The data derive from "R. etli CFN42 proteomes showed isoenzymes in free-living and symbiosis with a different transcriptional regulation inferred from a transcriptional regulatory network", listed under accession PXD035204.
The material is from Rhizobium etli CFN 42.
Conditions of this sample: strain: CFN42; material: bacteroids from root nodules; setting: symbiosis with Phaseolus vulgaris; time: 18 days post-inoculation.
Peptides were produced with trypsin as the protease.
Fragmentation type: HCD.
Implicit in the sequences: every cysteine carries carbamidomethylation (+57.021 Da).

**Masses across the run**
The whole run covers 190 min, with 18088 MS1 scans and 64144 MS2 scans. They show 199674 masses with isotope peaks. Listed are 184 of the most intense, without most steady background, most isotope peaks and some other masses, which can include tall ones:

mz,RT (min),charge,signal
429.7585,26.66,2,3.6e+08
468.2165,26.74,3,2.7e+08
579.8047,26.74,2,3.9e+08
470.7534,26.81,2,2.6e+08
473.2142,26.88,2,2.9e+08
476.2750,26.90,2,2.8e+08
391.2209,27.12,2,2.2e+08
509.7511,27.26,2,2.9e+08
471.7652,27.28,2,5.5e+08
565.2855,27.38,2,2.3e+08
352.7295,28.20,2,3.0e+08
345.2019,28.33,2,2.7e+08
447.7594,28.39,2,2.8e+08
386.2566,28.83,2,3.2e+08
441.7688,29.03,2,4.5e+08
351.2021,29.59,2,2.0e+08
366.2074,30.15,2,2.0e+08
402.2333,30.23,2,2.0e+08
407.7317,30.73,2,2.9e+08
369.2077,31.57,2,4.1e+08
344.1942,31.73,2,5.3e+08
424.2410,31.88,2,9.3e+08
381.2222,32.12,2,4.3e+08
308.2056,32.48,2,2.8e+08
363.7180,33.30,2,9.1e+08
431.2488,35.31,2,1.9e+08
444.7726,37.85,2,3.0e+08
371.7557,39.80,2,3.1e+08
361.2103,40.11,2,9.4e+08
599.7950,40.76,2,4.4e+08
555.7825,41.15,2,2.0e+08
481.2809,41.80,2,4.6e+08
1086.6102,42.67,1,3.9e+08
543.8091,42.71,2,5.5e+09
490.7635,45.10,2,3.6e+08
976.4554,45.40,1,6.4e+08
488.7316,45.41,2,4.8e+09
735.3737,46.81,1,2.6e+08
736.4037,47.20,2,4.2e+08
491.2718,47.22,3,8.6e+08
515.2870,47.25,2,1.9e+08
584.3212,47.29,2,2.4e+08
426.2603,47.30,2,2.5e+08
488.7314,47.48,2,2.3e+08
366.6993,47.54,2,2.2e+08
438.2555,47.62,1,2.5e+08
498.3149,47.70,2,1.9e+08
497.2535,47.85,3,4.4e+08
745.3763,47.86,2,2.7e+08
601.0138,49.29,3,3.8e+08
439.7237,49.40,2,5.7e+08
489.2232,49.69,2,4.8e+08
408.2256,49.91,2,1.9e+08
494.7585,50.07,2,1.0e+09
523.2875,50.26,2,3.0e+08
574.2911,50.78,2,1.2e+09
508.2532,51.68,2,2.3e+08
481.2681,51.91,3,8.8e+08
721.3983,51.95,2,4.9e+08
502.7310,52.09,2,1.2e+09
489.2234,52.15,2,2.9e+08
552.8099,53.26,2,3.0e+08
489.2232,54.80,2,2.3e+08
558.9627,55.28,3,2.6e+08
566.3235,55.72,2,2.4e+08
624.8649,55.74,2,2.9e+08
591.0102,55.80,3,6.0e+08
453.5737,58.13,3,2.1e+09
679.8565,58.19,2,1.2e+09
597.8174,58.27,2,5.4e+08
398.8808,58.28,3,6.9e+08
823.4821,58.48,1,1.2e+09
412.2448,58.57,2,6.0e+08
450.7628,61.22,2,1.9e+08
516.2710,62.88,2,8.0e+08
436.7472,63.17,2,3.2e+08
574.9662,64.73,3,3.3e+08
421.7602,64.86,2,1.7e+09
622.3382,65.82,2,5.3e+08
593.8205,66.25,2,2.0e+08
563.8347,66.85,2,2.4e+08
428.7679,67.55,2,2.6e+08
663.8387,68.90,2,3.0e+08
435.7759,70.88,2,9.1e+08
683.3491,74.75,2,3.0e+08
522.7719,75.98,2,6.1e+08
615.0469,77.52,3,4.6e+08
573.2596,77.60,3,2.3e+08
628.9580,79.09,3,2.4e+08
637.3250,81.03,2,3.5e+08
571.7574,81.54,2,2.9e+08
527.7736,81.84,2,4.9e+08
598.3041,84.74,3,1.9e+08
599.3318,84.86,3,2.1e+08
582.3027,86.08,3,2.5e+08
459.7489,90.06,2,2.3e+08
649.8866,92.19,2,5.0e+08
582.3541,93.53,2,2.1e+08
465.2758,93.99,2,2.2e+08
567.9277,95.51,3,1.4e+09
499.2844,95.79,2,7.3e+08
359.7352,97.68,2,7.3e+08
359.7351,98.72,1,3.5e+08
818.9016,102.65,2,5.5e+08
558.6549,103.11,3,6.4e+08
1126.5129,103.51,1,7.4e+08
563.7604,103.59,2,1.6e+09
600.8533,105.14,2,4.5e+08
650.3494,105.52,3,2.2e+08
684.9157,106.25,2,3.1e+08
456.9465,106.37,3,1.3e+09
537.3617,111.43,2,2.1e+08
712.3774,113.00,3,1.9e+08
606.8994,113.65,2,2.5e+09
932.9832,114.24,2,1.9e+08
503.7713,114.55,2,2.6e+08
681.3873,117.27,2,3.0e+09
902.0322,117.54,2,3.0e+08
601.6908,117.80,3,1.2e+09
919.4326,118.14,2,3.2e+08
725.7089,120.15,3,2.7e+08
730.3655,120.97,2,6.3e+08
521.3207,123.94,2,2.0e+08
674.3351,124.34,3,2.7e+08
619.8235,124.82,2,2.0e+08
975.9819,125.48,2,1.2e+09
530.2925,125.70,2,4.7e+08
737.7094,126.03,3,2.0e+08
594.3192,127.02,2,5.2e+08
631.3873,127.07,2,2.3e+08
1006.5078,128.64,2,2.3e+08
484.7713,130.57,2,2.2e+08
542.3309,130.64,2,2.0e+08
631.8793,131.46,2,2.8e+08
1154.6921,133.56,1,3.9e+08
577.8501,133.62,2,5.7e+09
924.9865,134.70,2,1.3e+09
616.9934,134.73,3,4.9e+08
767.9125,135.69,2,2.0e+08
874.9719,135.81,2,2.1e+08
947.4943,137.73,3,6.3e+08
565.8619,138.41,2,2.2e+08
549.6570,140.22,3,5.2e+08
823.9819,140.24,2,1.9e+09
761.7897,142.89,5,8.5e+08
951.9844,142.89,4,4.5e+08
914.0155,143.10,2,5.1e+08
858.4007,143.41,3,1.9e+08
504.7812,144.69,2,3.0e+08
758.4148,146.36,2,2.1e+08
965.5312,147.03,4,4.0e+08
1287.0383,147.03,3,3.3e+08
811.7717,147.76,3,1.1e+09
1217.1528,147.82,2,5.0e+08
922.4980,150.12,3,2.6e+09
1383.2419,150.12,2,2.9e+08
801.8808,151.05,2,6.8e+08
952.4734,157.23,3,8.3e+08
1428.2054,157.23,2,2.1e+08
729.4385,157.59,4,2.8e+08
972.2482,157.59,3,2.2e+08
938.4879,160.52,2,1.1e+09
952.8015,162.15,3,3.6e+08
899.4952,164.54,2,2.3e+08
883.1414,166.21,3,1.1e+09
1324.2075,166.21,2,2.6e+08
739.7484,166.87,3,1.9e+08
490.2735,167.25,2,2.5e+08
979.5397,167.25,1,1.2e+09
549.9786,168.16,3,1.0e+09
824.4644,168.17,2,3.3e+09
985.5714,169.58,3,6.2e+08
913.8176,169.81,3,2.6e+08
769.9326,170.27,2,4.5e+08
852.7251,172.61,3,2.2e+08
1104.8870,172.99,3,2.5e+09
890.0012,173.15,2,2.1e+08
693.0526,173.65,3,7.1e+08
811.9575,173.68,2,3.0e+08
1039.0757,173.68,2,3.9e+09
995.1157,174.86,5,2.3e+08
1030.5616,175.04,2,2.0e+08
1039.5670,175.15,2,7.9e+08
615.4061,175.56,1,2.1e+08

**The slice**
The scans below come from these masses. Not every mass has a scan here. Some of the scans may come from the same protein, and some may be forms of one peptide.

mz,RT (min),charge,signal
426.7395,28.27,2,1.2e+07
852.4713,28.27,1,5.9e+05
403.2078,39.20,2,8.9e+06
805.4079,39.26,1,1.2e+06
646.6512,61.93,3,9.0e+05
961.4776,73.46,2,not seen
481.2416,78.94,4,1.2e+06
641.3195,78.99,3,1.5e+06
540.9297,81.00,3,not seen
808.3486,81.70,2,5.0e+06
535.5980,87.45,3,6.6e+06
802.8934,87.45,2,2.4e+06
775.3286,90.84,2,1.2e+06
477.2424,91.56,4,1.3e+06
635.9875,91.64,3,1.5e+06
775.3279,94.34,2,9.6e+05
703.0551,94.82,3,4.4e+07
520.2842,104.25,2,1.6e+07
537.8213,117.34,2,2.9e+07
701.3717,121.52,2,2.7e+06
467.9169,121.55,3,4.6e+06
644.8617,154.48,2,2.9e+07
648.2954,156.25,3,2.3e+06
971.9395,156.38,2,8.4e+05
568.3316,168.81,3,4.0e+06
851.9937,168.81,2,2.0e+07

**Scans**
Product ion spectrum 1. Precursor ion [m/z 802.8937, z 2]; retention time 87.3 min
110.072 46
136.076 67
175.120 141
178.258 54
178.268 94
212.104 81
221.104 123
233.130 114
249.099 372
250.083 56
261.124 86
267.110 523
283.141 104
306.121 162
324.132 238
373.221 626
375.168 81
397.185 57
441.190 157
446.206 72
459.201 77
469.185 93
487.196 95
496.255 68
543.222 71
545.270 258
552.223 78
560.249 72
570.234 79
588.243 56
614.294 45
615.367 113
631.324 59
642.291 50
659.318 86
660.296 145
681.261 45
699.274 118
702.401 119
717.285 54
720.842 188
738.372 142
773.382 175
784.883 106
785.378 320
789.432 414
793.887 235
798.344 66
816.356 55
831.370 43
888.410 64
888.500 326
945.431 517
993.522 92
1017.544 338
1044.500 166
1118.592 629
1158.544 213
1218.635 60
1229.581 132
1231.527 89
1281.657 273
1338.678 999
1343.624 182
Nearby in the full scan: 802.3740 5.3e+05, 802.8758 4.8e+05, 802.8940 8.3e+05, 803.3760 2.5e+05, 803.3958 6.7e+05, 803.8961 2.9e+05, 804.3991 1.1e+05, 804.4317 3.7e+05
Marked peaks:
110.072: immonium H
136.076: immonium Y
175.120: y1+
249.099: b2-H2O+
267.110: b2+
306.121: b3-H2O+
324.132: b3+
459.201: a4+
469.185: b4-H2O+
487.196: b4+
570.234: b5-H2O+
588.243: b5+
615.367: y5+
699.274: b6-H2O+
702.401: y6+
717.285: b6+
738.372: y13++
789.432: y7+
793.887: p-H2O++
798.344: b7-H2O+
816.356: b7+
888.500: y8+
1017.544: y9+
1118.592: y10+
1281.657: y11+
1338.678: y12+
Ranked matches:
1. EHGYTEVSSPLMVR: 99%
Source protein: Serine--tRNA ligase (serS, Q2K967)
Likely interfering peptide: YPNANVGDLDGDPTR, 2+, precursor 802.37. Ions: b2+ 261.124, y3+ 373.221, b3+ 375.168, b4+ 446.206, y5+ 545.270, b5+ 560.249, b6+ 659.318, y6+ 660.296, y7+ 773.382, b8+ 831.370, y8+ 888.410, y9+ 945.431, y10+ 1044.500, y11+ 1158.544, y12+ 1229.581, b12+ 1231.527, y13+ 1343.624

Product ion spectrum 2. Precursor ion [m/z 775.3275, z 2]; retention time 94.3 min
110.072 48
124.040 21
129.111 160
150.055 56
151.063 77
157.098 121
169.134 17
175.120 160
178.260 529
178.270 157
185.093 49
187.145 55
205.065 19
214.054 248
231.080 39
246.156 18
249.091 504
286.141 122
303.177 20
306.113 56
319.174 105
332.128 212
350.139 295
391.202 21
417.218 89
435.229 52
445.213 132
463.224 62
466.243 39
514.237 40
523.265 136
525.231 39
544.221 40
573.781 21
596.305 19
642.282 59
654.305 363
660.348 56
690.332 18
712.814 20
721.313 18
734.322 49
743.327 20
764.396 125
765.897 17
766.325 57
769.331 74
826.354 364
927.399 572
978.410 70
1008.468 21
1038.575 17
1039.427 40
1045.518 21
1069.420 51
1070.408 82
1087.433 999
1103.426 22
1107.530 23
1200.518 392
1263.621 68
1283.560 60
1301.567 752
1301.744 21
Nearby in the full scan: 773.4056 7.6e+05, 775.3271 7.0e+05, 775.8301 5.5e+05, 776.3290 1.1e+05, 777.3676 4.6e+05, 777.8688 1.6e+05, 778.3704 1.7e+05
Marked peaks:
175.120: y1+
185.093: b2-CH4SO+
231.080: b2-H2O+
249.091: b2+
286.141: b3-CH4SO+
319.174: y3+
332.128: b3-H2O+
350.139: b3+
435.229: a4+
445.213: b4-H2O+
463.224: b4+
466.243: y4+
523.265: y5+
544.221: y10++
642.282: y12-H2O++
654.305: y6+
743.327: p-CH4SO++
766.325: p-H2O++
769.331: y7+
826.354: y8+
927.399: y9+
1069.420: y10-H2O+
1070.408: y10-NH3+
1087.433: y10+
1200.518: y11+
1283.560: y12-H2O+
1301.567: y12+
Ranked matches:
1. TM[Oxidation]TLCTGDMGFGSR: 99%
Source protein: Serine--tRNA ligase (serS, Q2K967)

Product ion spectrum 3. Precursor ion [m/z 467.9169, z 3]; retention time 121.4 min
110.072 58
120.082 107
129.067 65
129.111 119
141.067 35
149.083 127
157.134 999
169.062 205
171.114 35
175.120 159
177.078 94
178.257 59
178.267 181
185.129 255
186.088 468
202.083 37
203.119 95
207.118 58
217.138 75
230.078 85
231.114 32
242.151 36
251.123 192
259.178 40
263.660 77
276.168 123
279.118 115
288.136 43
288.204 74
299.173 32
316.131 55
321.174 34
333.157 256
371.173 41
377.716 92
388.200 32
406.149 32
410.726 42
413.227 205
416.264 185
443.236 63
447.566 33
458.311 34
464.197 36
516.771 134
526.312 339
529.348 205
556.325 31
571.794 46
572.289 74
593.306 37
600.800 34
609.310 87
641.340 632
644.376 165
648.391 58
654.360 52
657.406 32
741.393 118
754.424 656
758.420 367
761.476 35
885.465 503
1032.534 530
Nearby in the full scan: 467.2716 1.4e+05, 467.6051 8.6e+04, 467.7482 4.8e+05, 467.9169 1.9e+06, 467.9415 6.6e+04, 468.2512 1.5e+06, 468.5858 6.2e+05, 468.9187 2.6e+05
Marked peaks:
110.072: immonium H
120.082: immonium F
157.134: a2+
171.114: internal LG
175.120: y1+
185.129: b2+
186.088: internal GQ
207.118: y3++
242.151: b3+
251.123: internal FM-CO
263.660: y4++
276.168: y2+
279.118: internal FM
299.173: internal LGQ
321.174: y5++
333.157: internal GQF
377.716: y6++
413.227: y3+
443.236: y7++
464.197: internal GQFM
516.771: y8++
526.312: y4+
571.794: y9-H2O++
572.289: y9-NH3++
600.800: y10-NH3++
609.310: y10++
641.340: y5+
754.424: y6+
885.465: y7+
1032.534: y8+
Ranked matches:
1. ALGQFMIDLHTR: 99%
Source protein: Serine--tRNA ligase (serS, Q2K967)

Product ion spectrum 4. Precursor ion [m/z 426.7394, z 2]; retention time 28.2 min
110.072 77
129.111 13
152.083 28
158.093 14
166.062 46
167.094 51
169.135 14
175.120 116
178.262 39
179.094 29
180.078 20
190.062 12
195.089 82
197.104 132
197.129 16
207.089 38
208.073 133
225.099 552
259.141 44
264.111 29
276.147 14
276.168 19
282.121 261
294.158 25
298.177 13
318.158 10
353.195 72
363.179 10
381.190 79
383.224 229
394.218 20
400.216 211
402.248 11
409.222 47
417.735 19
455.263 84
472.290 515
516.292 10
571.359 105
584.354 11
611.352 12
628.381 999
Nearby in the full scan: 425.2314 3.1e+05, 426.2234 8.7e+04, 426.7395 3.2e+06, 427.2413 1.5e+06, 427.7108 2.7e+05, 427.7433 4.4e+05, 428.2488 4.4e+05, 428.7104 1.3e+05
Marked peaks:
110.072: immonium H
158.093: y1-NH3+
167.094: internal HG-CO
169.135: internal VP-CO
175.120: y1+
195.089: internal HG
197.104: a2+
197.129: internal VP
207.089: b2-H2O+
225.099: b2+
259.141: y2-NH3+
264.111: b3-H2O+
276.168: y2+
282.121: b3+
294.158: internal HGV
298.177: internal PVT
353.195: a4+
363.179: b4-H2O+
381.190: b4+
383.224: y7++
417.735: p-H2O++
455.263: y4-NH3+
472.290: y4+
571.359: y5+
611.352: y6-NH3+
628.381: y6+
Ranked matches:
1. SHGVPVTR: 99%
Source protein: Phosphonate metabolism protein (phnM1, Q2KDV6)

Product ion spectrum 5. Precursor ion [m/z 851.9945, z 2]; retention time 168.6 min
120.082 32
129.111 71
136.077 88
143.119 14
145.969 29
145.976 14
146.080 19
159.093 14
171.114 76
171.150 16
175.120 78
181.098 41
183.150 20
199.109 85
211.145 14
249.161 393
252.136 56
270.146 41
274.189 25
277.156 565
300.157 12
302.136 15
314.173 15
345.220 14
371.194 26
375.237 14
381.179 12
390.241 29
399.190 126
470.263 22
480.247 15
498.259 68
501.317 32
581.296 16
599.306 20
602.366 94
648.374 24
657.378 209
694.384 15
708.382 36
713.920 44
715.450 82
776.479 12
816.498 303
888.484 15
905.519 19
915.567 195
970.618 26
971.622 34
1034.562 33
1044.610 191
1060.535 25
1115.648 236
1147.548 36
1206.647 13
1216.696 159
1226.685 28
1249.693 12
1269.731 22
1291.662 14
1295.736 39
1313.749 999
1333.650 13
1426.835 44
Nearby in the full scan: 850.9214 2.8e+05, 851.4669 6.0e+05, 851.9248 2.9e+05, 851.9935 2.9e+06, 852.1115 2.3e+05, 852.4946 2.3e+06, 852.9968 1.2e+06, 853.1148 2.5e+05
Marked peaks:
136.077: immonium Y
171.114: internal PT-CO
175.120: y1+
181.098: internal PT-H2O
183.150: internal IP-CO
199.109: internal PT
211.145: internal IP
249.161: a2+
252.136: internal PTA-H2O
270.146: internal PTA
274.189: y2+
277.156: b2+
300.157: internal AEV
302.136: internal TAE
390.241: b3+
399.190: internal PTAE
498.259: internal PTAEV
501.317: y4+
599.306: internal PTAEVT
602.366: y5+
648.374: y12-H2O++
657.378: y12++
713.920: y13++
715.450: y6+
816.498: y7+
915.567: y8+
1044.610: y9+
1115.648: y10+
1216.696: y11+
1295.736: y12-H2O+
1313.749: y12+
1426.835: y13+
Ranked matches:
1. YLIPTAEVTLTNLVR: 99%
Source protein: Serine--tRNA ligase (serS, Q2K967)

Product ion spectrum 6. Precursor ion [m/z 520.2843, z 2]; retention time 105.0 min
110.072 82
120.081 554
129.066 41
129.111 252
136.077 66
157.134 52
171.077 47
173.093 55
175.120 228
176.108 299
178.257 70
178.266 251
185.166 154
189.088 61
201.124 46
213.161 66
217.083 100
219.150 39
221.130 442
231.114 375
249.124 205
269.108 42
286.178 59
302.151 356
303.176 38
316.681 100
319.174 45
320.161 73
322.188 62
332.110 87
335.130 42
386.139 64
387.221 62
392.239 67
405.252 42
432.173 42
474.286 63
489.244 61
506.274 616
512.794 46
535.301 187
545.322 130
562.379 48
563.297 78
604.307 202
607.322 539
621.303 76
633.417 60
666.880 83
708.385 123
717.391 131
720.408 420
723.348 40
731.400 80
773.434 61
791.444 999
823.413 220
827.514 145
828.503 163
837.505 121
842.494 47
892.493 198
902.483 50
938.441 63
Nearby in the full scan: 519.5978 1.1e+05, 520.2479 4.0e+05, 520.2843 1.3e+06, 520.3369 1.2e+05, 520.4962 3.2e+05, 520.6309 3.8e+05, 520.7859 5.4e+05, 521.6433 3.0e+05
Marked peaks:
120.081: immonium F
173.093: internal TA
175.120: y1+
221.130: a2+
231.114: b2-H2O+
249.124: b2+
286.178: internal TAL
302.151: b3-H2O+
320.161: b3+
322.188: y2+
387.221: y7-H2O++
489.244: y4-NH3+
506.274: y4+
607.322: y5+
720.408: y6+
773.434: y7-H2O+
791.444: y7+
892.493: y8+
Ranked matches:
1. FTALTPSFR: 99%
Source protein: Serine--tRNA ligase (serS, Q2K967)

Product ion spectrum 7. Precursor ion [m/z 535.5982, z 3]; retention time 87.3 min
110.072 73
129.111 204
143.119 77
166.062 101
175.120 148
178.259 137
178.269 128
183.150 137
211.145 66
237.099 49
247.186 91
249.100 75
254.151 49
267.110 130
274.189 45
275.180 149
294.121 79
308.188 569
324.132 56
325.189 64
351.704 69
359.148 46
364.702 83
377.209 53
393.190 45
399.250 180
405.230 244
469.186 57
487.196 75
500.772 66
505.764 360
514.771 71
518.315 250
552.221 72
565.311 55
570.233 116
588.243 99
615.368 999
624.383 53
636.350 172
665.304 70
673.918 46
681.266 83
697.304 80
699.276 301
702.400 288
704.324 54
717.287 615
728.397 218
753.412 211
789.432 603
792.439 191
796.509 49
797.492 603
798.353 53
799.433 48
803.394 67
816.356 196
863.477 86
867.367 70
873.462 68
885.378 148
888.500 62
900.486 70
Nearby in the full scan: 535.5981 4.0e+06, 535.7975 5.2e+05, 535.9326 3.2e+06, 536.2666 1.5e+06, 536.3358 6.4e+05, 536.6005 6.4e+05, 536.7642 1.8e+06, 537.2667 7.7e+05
The same neutral mass as scan 1, in a different charge state and at about the same time. Shared peaks include that scan's b5+, b6+, b7+, y1+, y5+, y6+, y7+ and y8+.
Marked peaks:
110.072: immonium H
175.120: y1+
183.150: internal PL-CO
211.145: internal PL
249.100: b2-H2O+
267.110: b2+
274.189: y2+
308.188: y5++
324.132: b3+
351.704: y6++
359.148: b6++
405.230: y3+
469.186: b4-H2O+
487.196: b4+
518.315: y4+
570.233: b5-H2O+
588.243: b5+
615.368: y5+
699.276: b6-H2O+
702.400: y6+
717.287: b6+
789.432: y7+
798.353: b7-H2O+
816.356: b7+
885.378: b8-H2O+
888.500: y8+
Ranked matches:
1. EHGYTEVSSPLMVR: 99%
Source protein: Serine--tRNA ligase (serS, Q2K967)

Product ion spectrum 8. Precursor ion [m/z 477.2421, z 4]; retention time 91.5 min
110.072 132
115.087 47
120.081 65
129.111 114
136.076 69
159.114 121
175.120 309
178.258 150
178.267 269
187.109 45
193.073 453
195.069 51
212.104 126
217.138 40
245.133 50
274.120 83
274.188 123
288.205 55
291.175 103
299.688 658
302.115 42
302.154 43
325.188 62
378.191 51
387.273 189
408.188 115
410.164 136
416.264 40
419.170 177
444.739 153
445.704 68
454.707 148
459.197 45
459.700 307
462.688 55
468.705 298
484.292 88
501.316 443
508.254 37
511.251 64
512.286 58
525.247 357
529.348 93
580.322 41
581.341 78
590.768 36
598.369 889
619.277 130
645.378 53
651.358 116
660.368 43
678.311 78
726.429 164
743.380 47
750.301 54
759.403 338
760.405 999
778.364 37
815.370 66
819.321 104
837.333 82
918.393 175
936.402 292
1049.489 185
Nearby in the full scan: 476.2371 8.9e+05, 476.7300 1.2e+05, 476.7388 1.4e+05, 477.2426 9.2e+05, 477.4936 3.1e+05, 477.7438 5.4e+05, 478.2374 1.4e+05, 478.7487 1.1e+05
Marked peaks:
110.072: immonium H
159.114: internal SV-CO
175.120: y1+
187.109: internal SV
212.104: internal PN
217.138: internal LM-CO
245.133: internal LM
274.188: y2+
291.175: y5-NH3++
299.688: y5++
302.154: internal LMG
325.188: internal PNI
387.273: y3+
410.164: b8-H2O++
419.170: b8++
459.700: b9-H2O++
468.705: b9++
484.292: y4-NH3+
501.316: y4+
525.247: b10++
581.341: y5-NH3+
590.768: b11++
598.369: y5+
619.277: b12++
726.429: y7+
750.301: b7+
819.321: b8-H2O+
837.333: b8+
918.393: b9-H2O+
936.402: b9+
1049.489: b10+
Ranked matches:
1. ASHEHGMSVLMGAPNIVR: 99%
Source protein: Phosphonate metabolism protein (phnM1, Q2KDV6)

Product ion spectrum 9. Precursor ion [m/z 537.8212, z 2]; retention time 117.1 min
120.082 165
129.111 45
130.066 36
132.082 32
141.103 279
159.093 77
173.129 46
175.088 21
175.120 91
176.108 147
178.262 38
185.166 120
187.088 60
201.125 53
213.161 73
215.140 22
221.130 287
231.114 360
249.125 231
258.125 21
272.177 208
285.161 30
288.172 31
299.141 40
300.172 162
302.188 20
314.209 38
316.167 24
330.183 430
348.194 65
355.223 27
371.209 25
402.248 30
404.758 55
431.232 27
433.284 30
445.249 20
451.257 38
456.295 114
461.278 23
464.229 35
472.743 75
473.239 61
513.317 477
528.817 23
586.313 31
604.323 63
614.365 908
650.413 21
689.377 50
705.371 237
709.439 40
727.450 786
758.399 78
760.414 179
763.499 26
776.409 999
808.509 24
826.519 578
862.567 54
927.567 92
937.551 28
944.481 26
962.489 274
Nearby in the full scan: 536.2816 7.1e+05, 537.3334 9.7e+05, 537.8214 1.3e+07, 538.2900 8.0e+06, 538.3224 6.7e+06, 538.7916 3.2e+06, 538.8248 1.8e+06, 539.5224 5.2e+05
Marked peaks:
120.082: immonium F
173.129: internal TV-CO
175.120: y1+
185.166: internal VL-CO
201.125: internal TV
213.161: internal VL
215.140: internal LT
221.130: a2+
231.114: b2-H2O+
249.125: b2+
314.209: internal TVL
330.183: b3-H2O+
348.194: b3+
355.223: y7-H2O++
404.758: y8-H2O++
433.284: a4+
456.295: y4+
461.278: b4+
513.317: y5+
528.817: p-H2O++
614.365: y6+
709.439: y7-H2O+
727.450: y7+
808.509: y8-H2O+
826.519: y8+
927.567: y9+
Ranked matches:
1. FTVLTGPLAR: 99%
Source protein: Serine--tRNA ligase (serS, Q2K967)

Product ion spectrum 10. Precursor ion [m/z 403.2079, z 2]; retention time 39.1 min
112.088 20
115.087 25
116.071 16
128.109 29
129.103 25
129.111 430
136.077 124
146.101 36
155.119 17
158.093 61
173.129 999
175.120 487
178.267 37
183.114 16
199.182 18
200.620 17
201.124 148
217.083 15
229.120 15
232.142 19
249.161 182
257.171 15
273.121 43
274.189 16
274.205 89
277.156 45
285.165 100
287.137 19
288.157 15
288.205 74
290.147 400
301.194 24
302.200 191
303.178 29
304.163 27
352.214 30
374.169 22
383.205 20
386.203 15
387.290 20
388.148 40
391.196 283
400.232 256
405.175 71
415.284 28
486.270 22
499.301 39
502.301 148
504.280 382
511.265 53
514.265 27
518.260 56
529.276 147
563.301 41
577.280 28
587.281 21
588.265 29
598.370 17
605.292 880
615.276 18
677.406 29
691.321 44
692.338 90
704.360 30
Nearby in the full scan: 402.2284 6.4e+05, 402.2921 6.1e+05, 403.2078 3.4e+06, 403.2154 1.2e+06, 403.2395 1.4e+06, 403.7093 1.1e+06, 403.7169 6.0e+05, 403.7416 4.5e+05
Marked peaks:
112.088: immonium R-NH3
158.093: y1-NH3+
173.129: a2+
175.120: y1+
183.114: b2-H2O+
201.124: b2+
229.120: internal LD
273.121: y2-NH3+
288.157: b3+
290.147: y2+
388.148: y3-NH3+
405.175: y3+
518.260: y4+
587.281: y5-H2O+
588.265: y5-NH3+
605.292: y5+
704.360: y6+
Ranked matches:
1. TVSLDDR: 99%
Source protein: Phosphonate metabolism protein (phnM1, Q2KDV6)
Likely interfering peptide: LYEPAGR, 2+, precursor 403.22. Ions: y2+ 232.142, b2+ 277.156, y3+ 303.178, y4+ 400.232, y5+ 529.276, y6+ 692.338

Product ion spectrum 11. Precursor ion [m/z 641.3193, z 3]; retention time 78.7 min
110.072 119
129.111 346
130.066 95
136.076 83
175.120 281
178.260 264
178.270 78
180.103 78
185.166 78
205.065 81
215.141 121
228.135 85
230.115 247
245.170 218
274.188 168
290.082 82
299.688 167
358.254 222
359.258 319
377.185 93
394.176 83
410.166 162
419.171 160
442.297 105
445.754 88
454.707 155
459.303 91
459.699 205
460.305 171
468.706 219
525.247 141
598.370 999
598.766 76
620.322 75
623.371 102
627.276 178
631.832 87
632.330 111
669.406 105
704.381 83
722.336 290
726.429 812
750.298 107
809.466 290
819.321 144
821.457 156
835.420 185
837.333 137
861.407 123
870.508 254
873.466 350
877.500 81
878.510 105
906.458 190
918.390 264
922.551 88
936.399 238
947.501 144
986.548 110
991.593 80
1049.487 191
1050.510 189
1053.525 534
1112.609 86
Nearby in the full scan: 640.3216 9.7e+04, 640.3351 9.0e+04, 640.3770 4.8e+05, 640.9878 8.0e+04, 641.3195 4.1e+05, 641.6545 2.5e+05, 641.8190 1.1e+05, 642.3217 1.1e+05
Compared with scan 8, this peptide measures about 16.00 Da heavier. Recurring here: that scan's b9++, b10+, b10++, y1+, y2+, y5+, y5++ and y7+. Moved by the same mass, divided by the ion's charge: scan 8's b11++ to 598.766, b12++ to 627.276.
Marked peaks:
110.072: immonium H
175.120: y1+
205.065: internal M[Oxidation]G
228.135: internal NI
274.188: y2+
299.688: y5++
410.166: b8-H2O++
419.171: b8++
459.699: b9-H2O++
468.706: b9++
525.247: b10++
598.370: y5+
598.766: b11++
627.276: b12++
669.406: y6+
726.429: y7+
750.298: b7+
809.466: y8-CH4SO+
819.321: b8-H2O+
837.333: b8+
873.466: y8+
918.390: b9-H2O+
922.551: y9-CH4SO+
936.399: b9+
986.548: y9+
1049.487: b10+
Ranked matches:
1. ASHEHGMSVLM[Oxidation]GAPNIVR: 99%
Source protein: Phosphonate metabolism protein (phnM1, Q2KDV6)

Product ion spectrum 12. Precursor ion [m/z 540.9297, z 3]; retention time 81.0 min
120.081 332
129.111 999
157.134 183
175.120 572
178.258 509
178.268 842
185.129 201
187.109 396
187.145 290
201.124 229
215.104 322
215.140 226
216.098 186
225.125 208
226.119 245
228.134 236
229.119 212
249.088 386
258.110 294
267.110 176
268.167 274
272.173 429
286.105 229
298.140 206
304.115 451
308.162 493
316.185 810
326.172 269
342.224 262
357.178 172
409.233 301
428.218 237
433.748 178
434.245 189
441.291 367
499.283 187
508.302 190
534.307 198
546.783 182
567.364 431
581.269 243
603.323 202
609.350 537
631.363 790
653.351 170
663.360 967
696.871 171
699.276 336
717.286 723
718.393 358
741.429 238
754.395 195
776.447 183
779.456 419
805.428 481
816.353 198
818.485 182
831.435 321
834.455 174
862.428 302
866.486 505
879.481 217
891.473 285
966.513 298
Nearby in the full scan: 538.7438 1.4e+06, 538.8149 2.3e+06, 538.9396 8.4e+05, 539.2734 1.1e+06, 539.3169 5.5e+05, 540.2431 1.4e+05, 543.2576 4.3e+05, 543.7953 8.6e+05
Relative to scan 1, the neutral mass is about 15.99 Da heavier. Shared peaks include that scan's b2+, b6+, b7+ and y1+. Moved by the same mass: that scan's y5+ to 631.363, y6+ to 718.393, y7+ to 805.428.
Marked peaks:
175.120: y1+
267.110: b2+
316.185: y5++
534.307: y4+
567.364: y5-CH4SO+
631.363: y5+
699.276: b6-H2O+
717.286: b6+
718.393: y6+
741.429: y7-CH4SO+
805.428: y7+
816.353: b7+
Ranked matches:
1. EHGYTEVSSPLM[Oxidation]VR: 99%
Source protein: Serine--tRNA ligase (serS, Q2K967)

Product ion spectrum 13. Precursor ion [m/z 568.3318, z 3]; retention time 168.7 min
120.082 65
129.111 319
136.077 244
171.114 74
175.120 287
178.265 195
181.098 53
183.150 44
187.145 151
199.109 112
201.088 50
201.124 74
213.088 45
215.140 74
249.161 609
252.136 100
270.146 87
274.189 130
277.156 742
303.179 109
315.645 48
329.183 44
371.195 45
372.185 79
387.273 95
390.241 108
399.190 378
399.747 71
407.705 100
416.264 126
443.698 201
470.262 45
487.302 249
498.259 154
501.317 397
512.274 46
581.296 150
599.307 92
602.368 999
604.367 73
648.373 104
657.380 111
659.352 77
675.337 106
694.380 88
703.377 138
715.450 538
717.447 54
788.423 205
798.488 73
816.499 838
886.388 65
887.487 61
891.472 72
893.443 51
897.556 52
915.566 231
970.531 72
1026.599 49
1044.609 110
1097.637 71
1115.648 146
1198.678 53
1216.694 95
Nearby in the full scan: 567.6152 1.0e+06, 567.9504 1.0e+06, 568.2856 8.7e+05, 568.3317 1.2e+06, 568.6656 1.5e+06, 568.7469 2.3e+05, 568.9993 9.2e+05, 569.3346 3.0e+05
The same neutral mass as scan 5, in a different charge state and at about the same time. Shared peaks include scan 5's y5+, y6+, y7+, y8+, y9+, y10+, y11+ and y12++.
Marked peaks:
136.077: immonium Y
171.114: internal PT-CO
175.120: y1+
181.098: internal PT-H2O
187.145: internal TL-CO
199.109: internal PT
201.088: internal AE
201.124: internal VT
215.140: internal TL
249.161: a2+
252.136: internal PTA-H2O
270.146: internal PTA
274.189: y2+
277.156: b2+
329.183: internal LTN
387.273: y3+
390.241: b3+
399.190: internal PTAE
399.747: y7-H2O++
498.259: internal PTAEV
501.317: y4+
599.307: internal PTAEVT
602.368: y5+
648.373: y12-H2O++
657.380: y12++
715.450: y6+
788.423: b7+
798.488: y7-H2O+
816.499: y7+
887.487: b8+
897.556: y8-H2O+
915.566: y8+
970.531: b9-H2O+
1026.599: y9-H2O+
1044.609: y9+
1097.637: y10-H2O+
1115.648: y10+
1198.678: y11-H2O+
1216.694: y11+
Ranked matches:
1. YLIPTAEVTLTNLVR: 99%
Source protein: Serine--tRNA ligase (serS, Q2K967)

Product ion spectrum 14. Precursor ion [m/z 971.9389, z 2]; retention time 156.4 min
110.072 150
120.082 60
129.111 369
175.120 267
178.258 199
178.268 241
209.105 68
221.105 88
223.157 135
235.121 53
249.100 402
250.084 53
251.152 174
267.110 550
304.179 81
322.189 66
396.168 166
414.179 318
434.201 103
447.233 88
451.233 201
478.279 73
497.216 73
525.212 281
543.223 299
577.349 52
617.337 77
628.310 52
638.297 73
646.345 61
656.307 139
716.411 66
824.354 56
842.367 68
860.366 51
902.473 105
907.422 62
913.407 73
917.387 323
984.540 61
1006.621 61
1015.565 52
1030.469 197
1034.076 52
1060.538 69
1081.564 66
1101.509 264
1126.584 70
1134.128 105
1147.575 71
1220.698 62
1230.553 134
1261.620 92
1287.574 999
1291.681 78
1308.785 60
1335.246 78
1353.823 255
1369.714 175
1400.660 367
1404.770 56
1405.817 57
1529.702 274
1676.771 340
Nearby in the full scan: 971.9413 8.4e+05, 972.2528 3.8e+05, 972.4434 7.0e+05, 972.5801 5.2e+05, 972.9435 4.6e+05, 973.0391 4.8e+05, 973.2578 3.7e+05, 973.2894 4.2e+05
Marked peaks:
110.072: immonium H
120.082: immonium F
175.120: y1+
249.100: b2-H2O+
267.110: b2+
396.168: b3-H2O+
414.179: b3+
434.201: y3-NH3+
451.233: y3+
525.212: b4-H2O+
543.223: b4+
628.310: a5+
638.297: b5-H2O+
656.307: b5+
842.367: b7+
860.366: y6+
907.422: y15++
913.407: b8+
917.387: y7+
1030.469: y8+
1101.509: y9+
1230.553: y10+
1287.574: y11+
1400.660: y12+
1529.702: y13+
1676.771: y14+
Ranked matches:
1. EHFEIGEALGYMDFER: 99%
Source protein: Serine--tRNA ligase (serS, Q2K967)

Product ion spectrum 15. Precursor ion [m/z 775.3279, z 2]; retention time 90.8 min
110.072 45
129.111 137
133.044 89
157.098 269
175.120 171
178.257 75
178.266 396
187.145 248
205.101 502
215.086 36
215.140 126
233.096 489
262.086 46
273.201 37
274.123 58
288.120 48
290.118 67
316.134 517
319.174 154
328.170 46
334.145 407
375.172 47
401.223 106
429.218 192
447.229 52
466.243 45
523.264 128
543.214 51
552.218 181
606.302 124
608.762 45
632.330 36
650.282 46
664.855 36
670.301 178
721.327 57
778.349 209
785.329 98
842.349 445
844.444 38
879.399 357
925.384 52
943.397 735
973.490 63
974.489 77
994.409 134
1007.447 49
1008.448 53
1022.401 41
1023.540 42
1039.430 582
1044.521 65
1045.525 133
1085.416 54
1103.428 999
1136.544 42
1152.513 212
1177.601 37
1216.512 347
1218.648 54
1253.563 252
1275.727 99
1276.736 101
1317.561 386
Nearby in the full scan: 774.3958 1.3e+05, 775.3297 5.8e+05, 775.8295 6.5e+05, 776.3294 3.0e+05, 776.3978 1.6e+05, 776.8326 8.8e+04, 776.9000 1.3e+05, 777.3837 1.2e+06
The same precursor as scan 2, but 4 min earlier. A modification may sit on another residue here, which would move the fragments between the two sites. Shared peaks include scan 2's y1+, y3+, y4+ and y5+.
Marked peaks:
133.044: immonium C(cam)
175.120: y1+
187.145: internal TL-CO
205.101: a2+
215.086: b2-H2O+
215.140: internal TL
233.096: b2+
262.086: internal CT
274.123: internal LC
316.134: b3-H2O+
319.174: y3+
334.145: b3+
375.172: internal TLC
429.218: b4-H2O+
447.229: b4+
466.243: y4+
523.264: y5+
543.214: y10-H2O++
552.218: y10++
606.302: y6-CH4SO+
608.762: y11++
650.282: y12-H2O++
670.301: y6+
721.327: y7-CH4SO+
778.349: y8-CH4SO+
785.329: y7+
842.349: y8+
879.399: y9-CH4SO+
925.384: y9-H2O+
943.397: y9+
1039.430: y10-CH4SO+
1085.416: y10-H2O+
1103.428: y10+
1152.513: y11-CH4SO+
1216.512: y11+
1253.563: y12-CH4SO+
1317.561: y12+
Ranked matches:
1. TMTLCTGDM[Oxidation]GFGSR: 99%
Source protein: Serine--tRNA ligase (serS, Q2K967)

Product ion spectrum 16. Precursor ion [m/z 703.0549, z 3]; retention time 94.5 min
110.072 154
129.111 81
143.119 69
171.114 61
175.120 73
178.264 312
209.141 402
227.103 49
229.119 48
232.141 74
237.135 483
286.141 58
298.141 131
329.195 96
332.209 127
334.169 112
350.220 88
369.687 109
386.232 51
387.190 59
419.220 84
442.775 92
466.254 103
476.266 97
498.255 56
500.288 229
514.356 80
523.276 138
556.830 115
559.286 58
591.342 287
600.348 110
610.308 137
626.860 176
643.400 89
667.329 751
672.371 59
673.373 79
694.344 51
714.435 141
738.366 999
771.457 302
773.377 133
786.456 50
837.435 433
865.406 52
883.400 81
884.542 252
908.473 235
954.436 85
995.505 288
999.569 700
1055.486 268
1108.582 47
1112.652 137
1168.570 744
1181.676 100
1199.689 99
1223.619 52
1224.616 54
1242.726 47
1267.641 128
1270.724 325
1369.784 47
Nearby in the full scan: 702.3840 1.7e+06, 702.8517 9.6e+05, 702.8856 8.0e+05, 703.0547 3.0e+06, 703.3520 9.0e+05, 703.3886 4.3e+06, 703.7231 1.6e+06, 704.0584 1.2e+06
Marked peaks: none made
Ranked matches: unidentified

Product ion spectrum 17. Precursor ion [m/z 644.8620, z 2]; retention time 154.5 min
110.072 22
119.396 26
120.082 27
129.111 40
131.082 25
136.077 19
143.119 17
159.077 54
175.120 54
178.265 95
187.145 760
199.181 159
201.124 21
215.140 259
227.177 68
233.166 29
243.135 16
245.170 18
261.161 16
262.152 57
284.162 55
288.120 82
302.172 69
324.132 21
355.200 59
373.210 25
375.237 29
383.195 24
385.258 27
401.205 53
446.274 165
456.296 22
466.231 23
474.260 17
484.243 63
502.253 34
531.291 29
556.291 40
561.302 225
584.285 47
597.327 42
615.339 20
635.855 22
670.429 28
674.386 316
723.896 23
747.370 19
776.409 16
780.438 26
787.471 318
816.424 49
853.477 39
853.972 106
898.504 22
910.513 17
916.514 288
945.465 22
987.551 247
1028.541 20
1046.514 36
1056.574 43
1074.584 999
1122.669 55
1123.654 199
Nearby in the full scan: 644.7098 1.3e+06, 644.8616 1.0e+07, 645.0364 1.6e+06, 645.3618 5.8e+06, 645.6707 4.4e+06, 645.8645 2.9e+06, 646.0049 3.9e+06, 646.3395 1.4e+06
Marked peaks:
131.082: internal SA-CO
159.077: internal SA
175.120: y1+
187.145: a2+
199.181: internal LI-CO
201.124: internal LS
215.140: b2+
227.177: internal LI
243.135: internal EL
262.152: y2+
284.162: b3-H2O+
288.120: internal SAE
302.172: b3+
355.200: b4-H2O+
373.210: b4+
375.237: y3+
401.205: internal LSAE
446.274: y4+
474.260: a5+
484.243: b5-H2O+
502.253: b5+
561.302: y5+
597.327: b6-H2O+
615.339: b6+
635.855: p-H2O++
674.386: y6+
787.471: y7+
898.504: y8-H2O+
916.514: y8+
987.551: y9+
1056.574: y10-H2O+
1074.584: y10+
Ranked matches:
1. TLSAELIDALSR: 99%
Source protein: Serine--tRNA ligase (serS, Q2K967)

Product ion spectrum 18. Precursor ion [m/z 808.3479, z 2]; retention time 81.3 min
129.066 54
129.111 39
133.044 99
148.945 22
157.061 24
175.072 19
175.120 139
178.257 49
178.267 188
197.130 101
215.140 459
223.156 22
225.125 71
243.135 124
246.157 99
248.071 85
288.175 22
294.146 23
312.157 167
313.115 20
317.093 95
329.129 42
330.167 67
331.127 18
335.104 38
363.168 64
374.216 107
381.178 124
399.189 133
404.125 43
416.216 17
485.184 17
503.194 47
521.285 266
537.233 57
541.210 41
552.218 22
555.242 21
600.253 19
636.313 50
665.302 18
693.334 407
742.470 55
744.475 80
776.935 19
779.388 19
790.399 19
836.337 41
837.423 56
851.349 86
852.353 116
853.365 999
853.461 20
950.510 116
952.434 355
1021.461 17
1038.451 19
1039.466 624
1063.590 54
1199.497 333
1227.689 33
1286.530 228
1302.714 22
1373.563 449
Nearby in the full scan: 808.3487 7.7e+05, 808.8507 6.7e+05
Marked peaks:
133.044: immonium C(cam)
157.061: internal SS-H2O
175.072: internal SS
175.120: y1+
215.140: a2+
225.125: b2-H2O+
243.135: b2+
246.157: y2+
248.071: internal SC
312.157: b3-H2O+
317.093: internal SSC-H2O
330.167: b3+
335.104: internal SSC
374.216: y3+
399.189: b4-H2O+
521.285: y4+
600.253: y10++
636.313: y5+
693.334: y6+
836.337: y7-NH3+
853.365: y7+
952.434: y8+
1021.461: y9-H2O+
1039.466: y9+
1199.497: y10+
1286.530: y11+
1373.563: y12+
Ranked matches:
1. EISSCSVCGDFQAR: 99%
Source protein: Serine--tRNA ligase (serS, Q2K967)

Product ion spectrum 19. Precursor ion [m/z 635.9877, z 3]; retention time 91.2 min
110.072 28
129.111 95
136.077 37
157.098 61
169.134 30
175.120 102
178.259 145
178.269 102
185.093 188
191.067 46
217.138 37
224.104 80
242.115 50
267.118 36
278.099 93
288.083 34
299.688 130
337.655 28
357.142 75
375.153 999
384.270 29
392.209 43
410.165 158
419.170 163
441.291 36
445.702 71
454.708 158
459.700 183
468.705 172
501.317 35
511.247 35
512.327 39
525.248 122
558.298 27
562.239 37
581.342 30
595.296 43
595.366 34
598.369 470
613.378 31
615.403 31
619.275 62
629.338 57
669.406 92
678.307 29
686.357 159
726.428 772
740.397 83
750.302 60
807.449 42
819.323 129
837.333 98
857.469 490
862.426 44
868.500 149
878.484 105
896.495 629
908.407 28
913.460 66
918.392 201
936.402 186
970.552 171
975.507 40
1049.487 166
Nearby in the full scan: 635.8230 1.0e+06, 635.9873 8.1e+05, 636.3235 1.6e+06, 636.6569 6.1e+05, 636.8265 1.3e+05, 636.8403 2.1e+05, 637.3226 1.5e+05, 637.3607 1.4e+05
The same neutral mass as scan 8, in a different charge state and at about the same time. Recurring here: scan 8's b10+, b10++, b12++, y1+, y4+, y5+, y5++ and y7+.
Marked peaks:
110.072: immonium H
175.120: y1+
299.688: y5++
410.165: b8-H2O++
419.170: b8++
459.700: b9-H2O++
468.705: b9++
501.317: y4+
525.248: b10++
562.239: b5+
581.342: y5-NH3+
598.369: y5+
619.275: b12++
669.406: y6+
726.428: y7+
750.302: b7+
819.323: b8-H2O+
837.333: b8+
857.469: y8+
908.407: a9+
918.392: b9-H2O+
936.402: b9+
970.552: y9+
1049.487: b10+
Ranked matches:
1. ASHEHGMSVLMGAPNIVR: 99%
Source protein: Phosphonate metabolism protein (phnM1, Q2KDV6)

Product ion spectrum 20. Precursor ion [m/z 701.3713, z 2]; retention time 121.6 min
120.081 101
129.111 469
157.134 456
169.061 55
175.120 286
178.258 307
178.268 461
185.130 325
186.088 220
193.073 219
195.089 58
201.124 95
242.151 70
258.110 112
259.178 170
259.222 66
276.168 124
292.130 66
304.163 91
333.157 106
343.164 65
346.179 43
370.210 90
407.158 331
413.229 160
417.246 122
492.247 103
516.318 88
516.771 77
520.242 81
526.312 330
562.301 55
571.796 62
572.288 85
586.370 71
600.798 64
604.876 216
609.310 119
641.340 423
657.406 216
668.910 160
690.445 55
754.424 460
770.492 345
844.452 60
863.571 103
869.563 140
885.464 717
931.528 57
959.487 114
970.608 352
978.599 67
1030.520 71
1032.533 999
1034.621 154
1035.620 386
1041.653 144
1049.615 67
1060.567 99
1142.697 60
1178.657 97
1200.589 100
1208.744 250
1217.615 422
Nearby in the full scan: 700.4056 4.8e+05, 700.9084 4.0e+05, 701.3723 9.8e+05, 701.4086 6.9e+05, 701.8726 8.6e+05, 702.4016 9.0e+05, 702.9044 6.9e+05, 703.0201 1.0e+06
Same neutral mass as scan 3, in a different charge state and at about the same time. Shared peaks include scan 3's y3+, y4+, y5+, y6+, y7+, y8+, y8++ and y10++.
Marked peaks:
120.081: immonium F
157.134: a2+
175.120: y1+
185.130: b2+
186.088: internal GQ
242.151: b3+
276.168: y2+
333.157: internal GQF
370.210: b4+
413.229: y3+
516.771: y8++
526.312: y4+
571.796: y9-H2O++
572.288: y9-NH3++
600.798: y10-NH3++
609.310: y10++
641.340: y5+
754.424: y6+
885.464: y7+
1032.533: y8+
1200.589: y10-NH3+
1217.615: y10+
Ranked matches:
1. ALGQFMIDLHTR: 99%
Source protein: Serine--tRNA ligase (serS, Q2K967)

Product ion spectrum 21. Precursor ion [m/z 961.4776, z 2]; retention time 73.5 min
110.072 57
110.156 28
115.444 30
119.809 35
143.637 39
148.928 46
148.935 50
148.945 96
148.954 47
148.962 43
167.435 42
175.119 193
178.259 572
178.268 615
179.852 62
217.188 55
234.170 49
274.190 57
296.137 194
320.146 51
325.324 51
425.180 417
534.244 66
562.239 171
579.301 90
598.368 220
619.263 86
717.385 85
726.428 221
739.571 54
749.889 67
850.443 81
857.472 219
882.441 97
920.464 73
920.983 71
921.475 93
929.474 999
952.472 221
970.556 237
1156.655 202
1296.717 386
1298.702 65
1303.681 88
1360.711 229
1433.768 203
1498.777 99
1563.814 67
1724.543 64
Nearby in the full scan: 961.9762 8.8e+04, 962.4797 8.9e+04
Same neutral mass as scan 11, at another charge, but 5 min earlier. A modification may sit on another residue here, which would move the fragments between the two sites. The peaks in common include that scan's y1+, y2+, y5+ and y7+.
Marked peaks:
110.072: immonium H
175.119: y1+
274.190: y2+
296.137: b3+
425.180: b4+
534.244: a5+
562.239: b5+
598.368: y5+
619.263: b6+
726.428: y7+
850.443: y16-CH4SO++
857.472: y8+
882.441: y16++
929.474: p-CH4SO++
952.472: p-H2O++
970.556: y9+
1156.655: y11+
1296.717: y13-CH4SO+
1303.681: y12+
1360.711: y13+
1433.768: y14-CH4SO+
Ranked matches:
1. ASHEHGM[Oxidation]SVLMGAPNIVR: 99%
Source protein: Phosphonate metabolism protein (phnM1, Q2KDV6)

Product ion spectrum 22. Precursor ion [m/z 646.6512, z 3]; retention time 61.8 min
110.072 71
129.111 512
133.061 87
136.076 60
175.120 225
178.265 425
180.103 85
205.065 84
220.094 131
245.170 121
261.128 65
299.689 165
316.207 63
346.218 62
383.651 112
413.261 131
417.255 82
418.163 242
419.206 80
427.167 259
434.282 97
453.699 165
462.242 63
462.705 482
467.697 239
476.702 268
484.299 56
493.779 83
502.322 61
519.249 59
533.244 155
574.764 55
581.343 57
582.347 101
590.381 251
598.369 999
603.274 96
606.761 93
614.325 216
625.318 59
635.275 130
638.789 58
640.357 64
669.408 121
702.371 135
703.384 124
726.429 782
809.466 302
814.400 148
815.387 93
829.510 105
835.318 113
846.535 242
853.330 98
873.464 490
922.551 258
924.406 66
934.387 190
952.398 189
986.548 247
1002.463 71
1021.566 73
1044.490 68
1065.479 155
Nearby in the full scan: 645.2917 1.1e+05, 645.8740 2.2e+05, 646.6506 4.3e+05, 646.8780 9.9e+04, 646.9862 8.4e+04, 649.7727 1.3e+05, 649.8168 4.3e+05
Compared with scan 21, the neutral mass is about 15.99 Da heavier. Recurring here: scan 21's y1+, y5+ and y7+. Moved by the same mass: that scan's y8+ to 873.464, y9+ to 986.548.
Marked peaks:
110.072: immonium H
175.120: y1+
205.065: internal GM[Oxidation]
261.128: internal LM[Oxidation]
299.689: y5++
383.651: b7++
418.163: b8-H2O++
427.167: b8++
467.697: b9-H2O++
476.702: b9++
493.779: y9++
533.244: b10++
581.343: y5-NH3+
598.369: y5+
606.761: b11++
625.318: p-CH4SO+++
635.275: b12++
669.408: y6+
726.429: y7+
809.466: y8-CH4SO+
835.318: b8-H2O+
853.330: b8+
873.464: y8+
922.551: y9-CH4SO+
924.406: a9+
934.387: b9-H2O+
952.398: b9+
986.548: y9+
1065.479: b10+
Ranked matches:
1. ASHEHGM[Oxidation]SVLM[Oxidation]GAPNIVR: 90%
Source protein: Phosphonate metabolism protein (phnM1, Q2KDV6)

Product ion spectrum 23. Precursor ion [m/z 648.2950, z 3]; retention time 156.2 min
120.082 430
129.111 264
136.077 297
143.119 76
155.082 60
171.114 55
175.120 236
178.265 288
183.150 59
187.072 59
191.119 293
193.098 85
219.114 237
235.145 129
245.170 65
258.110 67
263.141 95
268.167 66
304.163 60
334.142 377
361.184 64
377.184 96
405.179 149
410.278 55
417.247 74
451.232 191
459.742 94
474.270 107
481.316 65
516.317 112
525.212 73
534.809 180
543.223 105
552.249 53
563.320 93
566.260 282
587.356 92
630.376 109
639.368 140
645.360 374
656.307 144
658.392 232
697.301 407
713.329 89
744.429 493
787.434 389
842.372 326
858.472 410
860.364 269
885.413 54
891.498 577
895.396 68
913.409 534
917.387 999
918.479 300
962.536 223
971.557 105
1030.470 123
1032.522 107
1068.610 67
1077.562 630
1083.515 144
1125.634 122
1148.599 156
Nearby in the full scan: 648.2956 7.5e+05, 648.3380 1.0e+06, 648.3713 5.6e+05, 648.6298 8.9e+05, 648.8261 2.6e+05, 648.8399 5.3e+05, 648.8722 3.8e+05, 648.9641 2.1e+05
Same neutral mass as scan 14, at another charge and at about the same time. The peaks in common include scan 14's b5+, b7+, b8+, y1+, y3+, y6+, y7+ and y8+.
Marked peaks:
120.082: immonium F
136.077: immonium Y
175.120: y1+
258.110: internal GEA
304.163: y2+
451.232: y3+
525.212: b4-H2O+
543.223: b4+
566.260: y4+
656.307: b5+
697.301: y5+
713.329: b6+
842.372: b7+
860.364: y6+
885.413: a8+
895.396: b8-H2O+
913.409: b8+
917.387: y7+
1030.470: y8+
1083.515: b10+
Ranked matches:
1. EHFEIGEALGYMDFER: 99%
Source protein: Serine--tRNA ligase (serS, Q2K967)
Likely interfering peptide: GLGPLAEAILADR, 2+, precursor 648.37. Ions: b2+ 171.114, y3+ 361.184, y4+ 474.270, y5+ 587.356, y6+ 658.392, y7+ 787.434, y8+ 858.472, y9+ 971.557, y10+ 1068.610, y11+ 1125.634

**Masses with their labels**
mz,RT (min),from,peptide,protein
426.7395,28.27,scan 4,SHGVPVTR,phnM1
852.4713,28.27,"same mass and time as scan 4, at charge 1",SHGVPVTR,phnM1
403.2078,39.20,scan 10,TVSLDDR,phnM1
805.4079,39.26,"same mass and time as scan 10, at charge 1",TVSLDDR,phnM1
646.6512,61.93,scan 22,ASHEHGM[Oxidation]SVLM[Oxidation]GAPNIVR,phnM1
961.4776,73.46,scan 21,ASHEHGM[Oxidation]SVLMGAPNIVR,phnM1
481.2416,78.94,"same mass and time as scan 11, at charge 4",ASHEHGMSVLM[Oxidation]GAPNIVR,phnM1
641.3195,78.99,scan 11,ASHEHGMSVLM[Oxidation]GAPNIVR,phnM1
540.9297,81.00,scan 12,EHGYTEVSSPLM[Oxidation]VR,serS
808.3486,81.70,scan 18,EISSCSVCGDFQAR,serS
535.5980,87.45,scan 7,EHGYTEVSSPLMVR,serS
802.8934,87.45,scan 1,EHGYTEVSSPLMVR,serS
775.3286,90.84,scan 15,TMTLCTGDM[Oxidation]GFGSR,serS
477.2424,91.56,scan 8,ASHEHGMSVLMGAPNIVR,phnM1
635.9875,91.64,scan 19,ASHEHGMSVLMGAPNIVR,phnM1
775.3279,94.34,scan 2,TM[Oxidation]TLCTGDMGFGSR,serS
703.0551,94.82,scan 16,unlabelled,-
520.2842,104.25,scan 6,FTALTPSFR,serS
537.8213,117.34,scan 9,FTVLTGPLAR,serS
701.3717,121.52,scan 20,ALGQFMIDLHTR,serS
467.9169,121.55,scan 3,ALGQFMIDLHTR,serS
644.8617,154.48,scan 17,TLSAELIDALSR,serS
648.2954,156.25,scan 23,EHFEIGEALGYMDFER,serS
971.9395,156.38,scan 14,EHFEIGEALGYMDFER,serS
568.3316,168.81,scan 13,YLIPTAEVTLTNLVR,serS
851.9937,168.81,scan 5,YLIPTAEVTLTNLVR,serS

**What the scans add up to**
- Scans 1, 2, 3, 5, 6, 7, 9, 12, 13, 14, 15, 17, 18, 20 and 23: 9 peptides of Serine--tRNA ligase (serS, Q2K967). These scans cover residues 93-104, 140-155, 164-173, 177-202, 227-241, 254-262, 319-332 and 349-362 of its 427 residues.
- Scans 4, 8, 10, 11, 19, 21 and 22: 3 peptides of Phosphonate metabolism protein (phnM1, Q2KDV6). These scans cover residues 261-278, 339-345 and 362-369 of its 379 residues.